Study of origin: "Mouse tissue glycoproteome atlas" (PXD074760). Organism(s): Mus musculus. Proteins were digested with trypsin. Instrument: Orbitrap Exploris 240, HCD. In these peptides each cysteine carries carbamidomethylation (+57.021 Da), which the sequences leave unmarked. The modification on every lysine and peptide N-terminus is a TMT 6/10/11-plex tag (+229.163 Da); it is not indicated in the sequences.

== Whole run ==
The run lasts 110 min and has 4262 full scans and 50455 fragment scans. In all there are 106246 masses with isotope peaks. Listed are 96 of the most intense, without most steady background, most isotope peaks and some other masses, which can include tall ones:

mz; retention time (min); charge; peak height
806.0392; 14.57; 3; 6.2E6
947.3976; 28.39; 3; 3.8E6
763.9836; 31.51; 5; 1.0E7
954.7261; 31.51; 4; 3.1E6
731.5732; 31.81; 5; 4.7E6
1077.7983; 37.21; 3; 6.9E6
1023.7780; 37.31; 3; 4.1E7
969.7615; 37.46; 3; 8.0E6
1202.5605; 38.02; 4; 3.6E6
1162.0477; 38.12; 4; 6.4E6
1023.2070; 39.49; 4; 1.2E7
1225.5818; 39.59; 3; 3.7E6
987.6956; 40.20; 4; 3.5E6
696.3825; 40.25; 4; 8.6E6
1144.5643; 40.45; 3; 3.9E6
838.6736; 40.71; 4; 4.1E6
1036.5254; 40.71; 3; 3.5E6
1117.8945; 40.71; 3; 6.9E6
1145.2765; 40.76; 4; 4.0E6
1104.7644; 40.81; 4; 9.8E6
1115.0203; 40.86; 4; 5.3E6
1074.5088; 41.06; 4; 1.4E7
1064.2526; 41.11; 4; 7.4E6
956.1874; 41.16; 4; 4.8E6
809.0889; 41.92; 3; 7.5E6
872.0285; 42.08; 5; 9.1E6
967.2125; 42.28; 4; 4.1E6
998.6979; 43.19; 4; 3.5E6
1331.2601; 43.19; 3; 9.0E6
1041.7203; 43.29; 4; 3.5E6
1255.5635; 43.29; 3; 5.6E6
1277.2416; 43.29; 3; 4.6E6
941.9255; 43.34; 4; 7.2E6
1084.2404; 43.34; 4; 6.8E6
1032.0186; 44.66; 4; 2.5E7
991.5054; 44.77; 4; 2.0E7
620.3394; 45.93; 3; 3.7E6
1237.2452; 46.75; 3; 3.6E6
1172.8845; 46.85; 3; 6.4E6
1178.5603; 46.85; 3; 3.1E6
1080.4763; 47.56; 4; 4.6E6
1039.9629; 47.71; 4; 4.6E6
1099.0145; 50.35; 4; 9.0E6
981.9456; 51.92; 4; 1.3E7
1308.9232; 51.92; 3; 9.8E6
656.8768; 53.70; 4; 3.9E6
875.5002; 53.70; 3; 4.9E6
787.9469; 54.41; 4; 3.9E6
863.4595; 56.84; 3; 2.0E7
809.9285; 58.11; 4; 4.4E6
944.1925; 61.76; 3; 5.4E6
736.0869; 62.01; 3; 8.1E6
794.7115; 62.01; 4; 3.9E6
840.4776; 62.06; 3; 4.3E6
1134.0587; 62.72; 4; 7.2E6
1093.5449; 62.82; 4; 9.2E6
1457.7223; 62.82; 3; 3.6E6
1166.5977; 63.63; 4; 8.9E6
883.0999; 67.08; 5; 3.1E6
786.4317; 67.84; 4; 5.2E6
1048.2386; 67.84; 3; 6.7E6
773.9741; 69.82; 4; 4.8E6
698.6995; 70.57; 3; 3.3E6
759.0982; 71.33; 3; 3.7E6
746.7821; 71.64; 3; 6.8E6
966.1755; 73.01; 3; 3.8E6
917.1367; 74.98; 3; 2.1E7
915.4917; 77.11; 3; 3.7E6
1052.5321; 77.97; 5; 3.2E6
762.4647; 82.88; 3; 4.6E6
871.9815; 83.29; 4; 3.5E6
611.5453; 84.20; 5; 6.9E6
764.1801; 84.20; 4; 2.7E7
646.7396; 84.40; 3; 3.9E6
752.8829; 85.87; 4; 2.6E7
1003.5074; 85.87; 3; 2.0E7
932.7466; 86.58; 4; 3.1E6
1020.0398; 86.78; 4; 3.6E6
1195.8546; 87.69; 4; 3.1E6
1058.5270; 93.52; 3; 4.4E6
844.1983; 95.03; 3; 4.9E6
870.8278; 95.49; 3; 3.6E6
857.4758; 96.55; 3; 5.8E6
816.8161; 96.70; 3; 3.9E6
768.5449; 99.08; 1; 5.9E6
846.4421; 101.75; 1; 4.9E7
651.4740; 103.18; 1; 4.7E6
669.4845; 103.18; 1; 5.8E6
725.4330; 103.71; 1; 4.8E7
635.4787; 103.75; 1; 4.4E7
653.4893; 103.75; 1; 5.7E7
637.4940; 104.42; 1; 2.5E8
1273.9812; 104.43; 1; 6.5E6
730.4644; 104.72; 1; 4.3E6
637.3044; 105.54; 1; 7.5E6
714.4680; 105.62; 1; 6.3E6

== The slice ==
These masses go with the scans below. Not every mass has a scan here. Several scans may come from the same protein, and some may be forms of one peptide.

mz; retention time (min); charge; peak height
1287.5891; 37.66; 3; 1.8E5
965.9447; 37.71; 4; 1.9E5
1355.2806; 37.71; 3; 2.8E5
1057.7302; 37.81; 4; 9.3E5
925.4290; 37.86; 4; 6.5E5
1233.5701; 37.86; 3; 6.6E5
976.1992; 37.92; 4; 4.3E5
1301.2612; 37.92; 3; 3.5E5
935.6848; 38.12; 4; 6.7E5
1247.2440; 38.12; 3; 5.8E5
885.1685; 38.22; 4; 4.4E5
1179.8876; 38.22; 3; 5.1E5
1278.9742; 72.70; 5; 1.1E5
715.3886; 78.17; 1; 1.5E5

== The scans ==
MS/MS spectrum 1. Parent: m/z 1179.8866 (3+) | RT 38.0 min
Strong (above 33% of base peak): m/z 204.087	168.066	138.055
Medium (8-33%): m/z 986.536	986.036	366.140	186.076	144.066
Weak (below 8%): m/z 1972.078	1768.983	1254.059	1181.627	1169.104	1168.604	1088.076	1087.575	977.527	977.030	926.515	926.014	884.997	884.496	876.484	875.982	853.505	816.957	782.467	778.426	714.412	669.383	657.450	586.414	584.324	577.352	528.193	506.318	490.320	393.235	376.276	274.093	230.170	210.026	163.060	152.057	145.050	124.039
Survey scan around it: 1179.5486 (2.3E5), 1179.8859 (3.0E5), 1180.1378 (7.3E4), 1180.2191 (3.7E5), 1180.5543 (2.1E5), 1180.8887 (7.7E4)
Matched peaks: 376.276 [y1], 490.320 [y2], 577.352 [y3], 714.412 [y4], 393.235 [b1], 506.318 [b2], 669.383 [b3], 782.467 [b4], 853.505 [b5], 138.055 [HexNAc fragment oxonium], 144.066 [HexNAc fragment oxonium], 168.066 [HexNAc-2H2O oxonium], 186.076 [HexNAc-H2O oxonium], 204.087 [HexNAc oxonium], 366.140 [HexHexNAc oxonium], 528.193 [Hex2HexNAc oxonium], 884.496 [Y0++], 986.036 [Y1++], 1087.575 [Y2++], 1168.604 [Y3++], 230.170 [whole tag], 884.997 [Y0++ 13C], 986.536 [Y1++ 13C], 1088.076 [Y2++ 13C]
Top hit: YLYLASNHSNK carrying about 1769 Da of N-glycan of unsettled composition, taking the precursor as the M+1 isotope peak
ID confidence: highly likely, 90%
Other possibilities: none found

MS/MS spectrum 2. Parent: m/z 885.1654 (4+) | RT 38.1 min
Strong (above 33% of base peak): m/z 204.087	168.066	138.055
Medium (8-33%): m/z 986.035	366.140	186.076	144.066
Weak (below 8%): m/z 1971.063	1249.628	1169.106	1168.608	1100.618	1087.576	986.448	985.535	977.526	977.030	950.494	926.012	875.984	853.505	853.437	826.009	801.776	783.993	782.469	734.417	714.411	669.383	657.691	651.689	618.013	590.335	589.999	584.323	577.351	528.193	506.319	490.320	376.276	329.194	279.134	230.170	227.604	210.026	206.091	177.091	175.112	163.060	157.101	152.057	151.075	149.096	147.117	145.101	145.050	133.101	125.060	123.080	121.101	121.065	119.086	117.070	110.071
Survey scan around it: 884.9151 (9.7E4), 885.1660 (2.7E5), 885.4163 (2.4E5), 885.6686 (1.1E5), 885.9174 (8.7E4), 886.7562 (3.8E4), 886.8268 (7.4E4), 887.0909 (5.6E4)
Matched peaks: 376.276 [y1], 490.320 [y2], 577.351 [y3], 714.411 [y4], 506.319 [b2], 669.383 [b3], 782.469 [b4], 853.505 [b5], 138.055 [HexNAc fragment oxonium], 144.066 [HexNAc fragment oxonium], 168.066 [HexNAc-2H2O oxonium], 186.076 [HexNAc-H2O oxonium], 204.087 [HexNAc oxonium], 366.140 [HexHexNAc oxonium], 528.193 [Hex2HexNAc oxonium], 589.999 [Y0+++], 657.691 [Y1+++], 986.035 [Y1++], 1087.576 [Y2++], 1168.608 [Y3++], 1249.628 [Y4++], 1971.063 [Y1], 110.071 [immonium H], 230.170 [whole tag], 590.335 [Y0+++ 13C], 1169.106 [Y3++ 13C]
Top hit: YLYLASNHSNK, glycosylated (about 1769 Da of glycan, composition uncertain), taking the precursor as the M+1 isotope peak
ID confidence: highly likely, 90%
Other possibilities: none found

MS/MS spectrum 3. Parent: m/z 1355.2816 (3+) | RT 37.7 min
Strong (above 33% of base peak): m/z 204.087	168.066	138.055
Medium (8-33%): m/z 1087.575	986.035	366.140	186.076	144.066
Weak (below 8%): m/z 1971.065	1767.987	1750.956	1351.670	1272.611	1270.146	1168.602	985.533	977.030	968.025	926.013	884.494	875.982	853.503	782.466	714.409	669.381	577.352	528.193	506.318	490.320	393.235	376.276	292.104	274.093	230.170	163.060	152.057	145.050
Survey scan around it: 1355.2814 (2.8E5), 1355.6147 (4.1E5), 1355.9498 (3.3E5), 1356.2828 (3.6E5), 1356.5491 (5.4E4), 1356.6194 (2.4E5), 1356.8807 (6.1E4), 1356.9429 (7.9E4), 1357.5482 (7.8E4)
Matched peaks: 376.276 [y1], 490.320 [y2], 577.352 [y3], 714.409 [y4], 393.235 [b1], 506.318 [b2], 669.381 [b3], 782.466 [b4], 853.503 [b5], 138.055 [HexNAc fragment oxonium], 144.066 [HexNAc fragment oxonium], 168.066 [HexNAc-2H2O oxonium], 186.076 [HexNAc-H2O oxonium], 204.087 [HexNAc oxonium], 366.140 [HexHexNAc oxonium], 528.193 [Hex2HexNAc oxonium], 884.494 [Y0++], 986.035 [Y1++], 1087.575 [Y2++], 1168.602 [Y3++], 1767.987 [Y0], 1971.065 [Y1], 230.170 [whole tag]
Top hit: YLYLASNHSNK, glycosylated (about 2296 Da of glycan, composition uncertain)
ID confidence: highly likely, 90%
Other possibilities: none found

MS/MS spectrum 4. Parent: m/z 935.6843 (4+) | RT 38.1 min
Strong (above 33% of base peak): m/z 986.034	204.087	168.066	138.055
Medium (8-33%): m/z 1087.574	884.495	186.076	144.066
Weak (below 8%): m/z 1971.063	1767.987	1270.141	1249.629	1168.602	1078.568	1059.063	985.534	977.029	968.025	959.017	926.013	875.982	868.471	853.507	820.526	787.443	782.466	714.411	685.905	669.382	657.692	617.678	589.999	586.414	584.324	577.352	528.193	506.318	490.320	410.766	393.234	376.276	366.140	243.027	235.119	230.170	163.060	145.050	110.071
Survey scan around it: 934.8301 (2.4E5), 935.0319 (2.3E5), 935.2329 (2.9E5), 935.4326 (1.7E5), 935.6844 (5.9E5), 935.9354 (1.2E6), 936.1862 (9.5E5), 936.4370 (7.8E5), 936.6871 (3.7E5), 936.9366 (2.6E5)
Matched peaks: 376.276 [y1], 490.320 [y2], 577.352 [y3], 714.411 [y4], 393.234 [b1], 506.318 [b2], 669.382 [b3], 782.466 [b4], 853.507 [b5], 138.055 [HexNAc fragment oxonium], 144.066 [HexNAc fragment oxonium], 168.066 [HexNAc-2H2O oxonium], 186.076 [HexNAc-H2O oxonium], 204.087 [HexNAc oxonium], 366.140 [HexHexNAc oxonium], 528.193 [Hex2HexNAc oxonium], 589.999 [Y0+++], 657.692 [Y1+++], 884.495 [Y0++], 986.034 [Y1++], 1059.063 [Y1+Fuc++], 1087.574 [Y2++], 1168.602 [Y3++], 1249.629 [Y4++], 1767.987 [Y0], 1971.063 [Y1], 110.071 [immonium H], 230.170 [whole tag]
Top hit: YLYLASN[+1971.7189]HSNK
ID confidence: highly likely, 90%
Other possibilities: none found

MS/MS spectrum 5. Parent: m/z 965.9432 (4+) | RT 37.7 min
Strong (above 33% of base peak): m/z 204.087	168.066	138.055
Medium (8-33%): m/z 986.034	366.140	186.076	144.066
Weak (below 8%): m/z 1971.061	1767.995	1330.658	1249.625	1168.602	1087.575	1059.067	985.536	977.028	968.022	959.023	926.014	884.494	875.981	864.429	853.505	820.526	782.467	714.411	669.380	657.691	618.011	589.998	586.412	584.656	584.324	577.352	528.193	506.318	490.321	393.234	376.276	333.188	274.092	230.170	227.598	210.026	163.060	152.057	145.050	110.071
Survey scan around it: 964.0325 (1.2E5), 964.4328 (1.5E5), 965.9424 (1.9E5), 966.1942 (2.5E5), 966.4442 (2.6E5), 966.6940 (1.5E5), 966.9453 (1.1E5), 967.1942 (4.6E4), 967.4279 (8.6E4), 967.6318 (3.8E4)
Matched peaks: 376.276 [y1], 490.321 [y2], 577.352 [y3], 714.411 [y4], 393.234 [b1], 506.318 [b2], 669.380 [b3], 782.467 [b4], 853.505 [b5], 138.055 [HexNAc fragment oxonium], 144.066 [HexNAc fragment oxonium], 168.066 [HexNAc-2H2O oxonium], 186.076 [HexNAc-H2O oxonium], 204.087 [HexNAc oxonium], 366.140 [HexHexNAc oxonium], 528.193 [Hex2HexNAc oxonium], 589.998 [Y0+++], 657.691 [Y1+++], 884.494 [Y0++], 986.034 [Y1++], 1059.067 [Y1+Fuc++], 1087.575 [Y2++], 1168.602 [Y3++], 1249.625 [Y4++], 1330.658 [Y5++], 1767.995 [Y0], 1971.061 [Y1], 110.071 [immonium H], 230.170 [whole tag]
Top hit: YLYLASN[+2092.7452]HSNK
ID confidence: highly likely, 90%
Other possibilities: none found

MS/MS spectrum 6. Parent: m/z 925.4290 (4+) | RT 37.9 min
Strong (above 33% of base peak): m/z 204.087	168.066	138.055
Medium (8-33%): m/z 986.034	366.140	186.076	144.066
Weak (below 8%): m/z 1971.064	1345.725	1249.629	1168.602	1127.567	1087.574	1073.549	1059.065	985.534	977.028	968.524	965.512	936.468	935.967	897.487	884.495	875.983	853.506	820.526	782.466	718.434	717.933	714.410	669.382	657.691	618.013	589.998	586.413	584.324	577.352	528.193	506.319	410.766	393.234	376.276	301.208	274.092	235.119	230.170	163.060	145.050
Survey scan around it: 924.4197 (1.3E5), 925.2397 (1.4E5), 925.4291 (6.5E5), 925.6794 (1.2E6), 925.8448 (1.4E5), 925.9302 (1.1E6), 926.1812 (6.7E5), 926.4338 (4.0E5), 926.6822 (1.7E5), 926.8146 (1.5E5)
Matched peaks: 376.276 [y1], 577.352 [y3], 714.410 [y4], 393.234 [b1], 506.319 [b2], 669.382 [b3], 782.466 [b4], 853.506 [b5], 138.055 [HexNAc fragment oxonium], 144.066 [HexNAc fragment oxonium], 168.066 [HexNAc-2H2O oxonium], 186.076 [HexNAc-H2O oxonium], 204.087 [HexNAc oxonium], 366.140 [HexHexNAc oxonium], 528.193 [Hex2HexNAc oxonium], 589.998 [Y0+++], 657.691 [Y1+++], 884.495 [Y0++], 986.034 [Y1++], 1059.065 [Y1+Fuc++], 1087.574 [Y2++], 1168.602 [Y3++], 1249.629 [Y4++], 1971.064 [Y1], 230.170 [whole tag]
Top hit: YLYLASN[+1930.6923]HSNK
ID confidence: highly likely, 90%
Other possibilities: none found

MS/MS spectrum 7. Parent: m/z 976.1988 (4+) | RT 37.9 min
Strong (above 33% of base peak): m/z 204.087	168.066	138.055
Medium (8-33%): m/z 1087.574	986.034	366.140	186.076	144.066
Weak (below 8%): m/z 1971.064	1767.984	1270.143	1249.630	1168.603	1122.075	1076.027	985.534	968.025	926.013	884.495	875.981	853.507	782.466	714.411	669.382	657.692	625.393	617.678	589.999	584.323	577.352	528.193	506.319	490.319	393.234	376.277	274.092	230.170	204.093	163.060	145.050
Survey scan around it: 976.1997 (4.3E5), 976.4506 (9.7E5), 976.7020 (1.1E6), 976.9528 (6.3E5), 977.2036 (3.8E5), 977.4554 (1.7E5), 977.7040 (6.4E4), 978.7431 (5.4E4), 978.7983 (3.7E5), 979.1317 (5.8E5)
Matched peaks: 376.277 [y1], 490.319 [y2], 577.352 [y3], 714.411 [y4], 393.234 [b1], 506.319 [b2], 669.382 [b3], 782.466 [b4], 853.507 [b5], 138.055 [HexNAc fragment oxonium], 144.066 [HexNAc fragment oxonium], 168.066 [HexNAc-2H2O oxonium], 186.076 [HexNAc-H2O oxonium], 204.087 [HexNAc oxonium], 366.140 [HexHexNAc oxonium], 528.193 [Hex2HexNAc oxonium], 589.999 [Y0+++], 657.692 [Y1+++], 884.495 [Y0++], 986.034 [Y1++], 1087.574 [Y2++], 1168.603 [Y3++], 1249.630 [Y4++], 1767.984 [Y0], 1971.064 [Y1], 230.170 [whole tag]
Top hit: YLYLASNHSNK with an N-glycan of about 2134 Da, composition not settled
ID confidence: highly likely, 90%
Other possibilities: none found

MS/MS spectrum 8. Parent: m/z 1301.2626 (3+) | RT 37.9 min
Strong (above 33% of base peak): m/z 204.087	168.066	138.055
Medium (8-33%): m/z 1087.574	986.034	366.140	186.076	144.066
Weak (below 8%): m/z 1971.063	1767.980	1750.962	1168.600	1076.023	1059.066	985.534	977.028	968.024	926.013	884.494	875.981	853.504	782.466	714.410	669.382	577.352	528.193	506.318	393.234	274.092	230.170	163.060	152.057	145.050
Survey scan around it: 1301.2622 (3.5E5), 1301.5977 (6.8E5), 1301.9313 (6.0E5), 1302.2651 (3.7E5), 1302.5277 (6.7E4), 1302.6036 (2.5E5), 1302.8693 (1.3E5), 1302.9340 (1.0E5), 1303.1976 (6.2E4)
Matched peaks: 577.352 [y3], 714.410 [y4], 393.234 [b1], 506.318 [b2], 669.382 [b3], 782.466 [b4], 853.504 [b5], 138.055 [HexNAc fragment oxonium], 144.066 [HexNAc fragment oxonium], 168.066 [HexNAc-2H2O oxonium], 186.076 [HexNAc-H2O oxonium], 204.087 [HexNAc oxonium], 366.140 [HexHexNAc oxonium], 528.193 [Hex2HexNAc oxonium], 884.494 [Y0++], 986.034 [Y1++], 1059.066 [Y1+Fuc++], 1087.574 [Y2++], 1168.600 [Y3++], 1767.980 [Y0], 1971.063 [Y1], 230.170 [whole tag]
Top hit: YLYLASN[+2133.7717]HSNK
ID confidence: highly likely, 90%
Other possibilities: none found

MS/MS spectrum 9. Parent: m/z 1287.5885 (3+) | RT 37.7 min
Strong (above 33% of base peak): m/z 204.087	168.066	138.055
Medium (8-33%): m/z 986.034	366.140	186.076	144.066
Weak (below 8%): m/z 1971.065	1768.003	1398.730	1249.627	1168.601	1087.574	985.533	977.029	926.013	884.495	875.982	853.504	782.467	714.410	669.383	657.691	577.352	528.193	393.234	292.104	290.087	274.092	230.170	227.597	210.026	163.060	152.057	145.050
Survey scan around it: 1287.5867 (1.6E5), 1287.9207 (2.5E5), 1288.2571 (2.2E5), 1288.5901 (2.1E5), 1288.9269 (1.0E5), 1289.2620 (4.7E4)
Matched peaks: 577.352 [y3], 714.410 [y4], 393.234 [b1], 669.383 [b3], 782.467 [b4], 853.504 [b5], 138.055 [HexNAc fragment oxonium], 144.066 [HexNAc fragment oxonium], 168.066 [HexNAc-2H2O oxonium], 186.076 [HexNAc-H2O oxonium], 204.087 [HexNAc oxonium], 366.140 [HexHexNAc oxonium], 528.193 [Hex2HexNAc oxonium], 657.691 [Y1+++], 884.495 [Y0++], 986.034 [Y1++], 1087.574 [Y2++], 1168.601 [Y3++], 1249.627 [Y4++], 1971.065 [Y1], 230.170 [whole tag]
Top hit: YLYLASNHSNK, glycosylated (about 2093 Da of glycan, composition uncertain)
ID confidence: highly likely, 90%
Other possibilities: none found

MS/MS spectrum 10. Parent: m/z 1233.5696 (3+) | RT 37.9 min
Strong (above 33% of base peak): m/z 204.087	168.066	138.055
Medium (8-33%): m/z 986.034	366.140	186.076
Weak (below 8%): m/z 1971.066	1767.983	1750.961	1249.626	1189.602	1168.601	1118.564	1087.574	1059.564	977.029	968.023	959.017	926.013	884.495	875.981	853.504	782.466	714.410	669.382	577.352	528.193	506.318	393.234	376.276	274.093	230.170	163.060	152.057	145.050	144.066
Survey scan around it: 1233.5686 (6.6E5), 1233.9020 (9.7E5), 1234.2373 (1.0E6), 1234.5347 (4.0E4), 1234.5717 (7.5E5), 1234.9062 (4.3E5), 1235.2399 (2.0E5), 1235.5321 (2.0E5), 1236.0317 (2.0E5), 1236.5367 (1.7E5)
Matched peaks: 376.276 [y1], 577.352 [y3], 714.410 [y4], 393.234 [b1], 506.318 [b2], 669.382 [b3], 782.466 [b4], 853.504 [b5], 138.055 [HexNAc fragment oxonium], 144.066 [HexNAc fragment oxonium], 168.066 [HexNAc-2H2O oxonium], 186.076 [HexNAc-H2O oxonium], 204.087 [HexNAc oxonium], 366.140 [HexHexNAc oxonium], 528.193 [Hex2HexNAc oxonium], 884.495 [Y0++], 986.034 [Y1++], 1087.574 [Y2++], 1168.601 [Y3++], 1249.626 [Y4++], 1767.983 [Y0], 1971.066 [Y1], 230.170 [whole tag]
Top hit: YLYLASNHSNK carrying about 1931 Da of N-glycan of unsettled composition
ID confidence: highly likely, 90%
Other possibilities: none found

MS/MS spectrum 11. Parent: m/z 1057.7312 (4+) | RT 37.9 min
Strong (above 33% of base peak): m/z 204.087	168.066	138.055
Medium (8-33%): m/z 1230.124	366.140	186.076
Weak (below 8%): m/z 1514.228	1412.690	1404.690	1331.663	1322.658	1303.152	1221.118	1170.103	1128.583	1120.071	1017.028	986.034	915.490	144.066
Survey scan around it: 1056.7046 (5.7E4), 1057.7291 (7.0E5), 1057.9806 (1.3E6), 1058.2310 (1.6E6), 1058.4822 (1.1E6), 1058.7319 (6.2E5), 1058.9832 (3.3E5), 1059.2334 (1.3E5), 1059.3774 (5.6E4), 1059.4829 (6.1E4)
Matched peaks: none made
Top hit: no reliable match

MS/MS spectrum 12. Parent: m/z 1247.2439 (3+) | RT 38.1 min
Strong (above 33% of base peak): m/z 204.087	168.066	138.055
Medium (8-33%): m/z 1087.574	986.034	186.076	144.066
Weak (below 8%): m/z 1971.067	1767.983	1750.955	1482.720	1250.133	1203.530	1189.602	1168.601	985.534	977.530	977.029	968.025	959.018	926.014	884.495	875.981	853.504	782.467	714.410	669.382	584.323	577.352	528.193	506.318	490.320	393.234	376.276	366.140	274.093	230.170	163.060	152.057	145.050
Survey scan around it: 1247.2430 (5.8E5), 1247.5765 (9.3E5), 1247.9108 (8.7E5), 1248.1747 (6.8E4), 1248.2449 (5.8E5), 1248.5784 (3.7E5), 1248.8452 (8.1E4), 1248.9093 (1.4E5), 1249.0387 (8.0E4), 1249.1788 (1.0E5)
Matched peaks: 376.276 [y1], 490.320 [y2], 577.352 [y3], 714.410 [y4], 393.234 [b1], 506.318 [b2], 669.382 [b3], 782.467 [b4], 853.504 [b5], 138.055 [HexNAc fragment oxonium], 144.066 [HexNAc fragment oxonium], 168.066 [HexNAc-2H2O oxonium], 186.076 [HexNAc-H2O oxonium], 204.087 [HexNAc oxonium], 366.140 [HexHexNAc oxonium], 528.193 [Hex2HexNAc oxonium], 884.495 [Y0++], 986.034 [Y1++], 1087.574 [Y2++], 1168.601 [Y3++], 1767.983 [Y0], 1971.067 [Y1], 230.170 [whole tag]
Top hit: YLYLASNHSNK plus an N-glycan near 1972 Da; its composition is open
ID confidence: highly likely, 90%
Other possibilities: none found

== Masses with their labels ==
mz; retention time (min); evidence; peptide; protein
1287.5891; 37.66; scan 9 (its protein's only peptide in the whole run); YLYLASNHSNK carrying about 2093 Da of N-glycan of unsettled composition; Aoc3 (rests on one peptide)
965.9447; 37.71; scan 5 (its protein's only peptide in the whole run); YLYLASN[+2092.7452]HSNK; Aoc3 (rests on one peptide)
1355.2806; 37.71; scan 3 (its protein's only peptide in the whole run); YLYLASNHSNK with an N-glycan of about 2296 Da, composition not settled; Aoc3 (rests on one peptide)
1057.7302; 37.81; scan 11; unassigned; -
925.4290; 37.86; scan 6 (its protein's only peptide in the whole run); YLYLASN[+1930.6923]HSNK; Aoc3 (rests on one peptide)
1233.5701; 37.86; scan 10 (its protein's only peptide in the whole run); YLYLASNHSNK with an N-glycan of about 1931 Da, composition not settled; Aoc3 (rests on one peptide)
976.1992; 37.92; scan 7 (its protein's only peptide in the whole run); YLYLASNHSNK with an N-glycan of about 2134 Da, composition not settled; Aoc3 (rests on one peptide)
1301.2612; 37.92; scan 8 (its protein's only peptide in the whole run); YLYLASN[+2133.7717]HSNK; Aoc3 (rests on one peptide)
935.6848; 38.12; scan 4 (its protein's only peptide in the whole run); YLYLASN[+1971.7189]HSNK; Aoc3 (rests on one peptide)
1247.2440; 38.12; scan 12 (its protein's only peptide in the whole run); YLYLASNHSNK, glycosylated (about 1972 Da of glycan, composition uncertain); Aoc3 (rests on one peptide)
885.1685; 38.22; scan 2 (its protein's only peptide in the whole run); YLYLASNHSNK, glycosylated (about 1769 Da of glycan, composition uncertain), taking the precursor as the M+1 isotope peak; Aoc3 (rests on one peptide)
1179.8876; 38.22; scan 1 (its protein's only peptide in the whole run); YLYLASNHSNK plus an N-glycan near 1769 Da; its composition is open, taking the precursor as the M+1 isotope peak; Aoc3 (rests on one peptide)
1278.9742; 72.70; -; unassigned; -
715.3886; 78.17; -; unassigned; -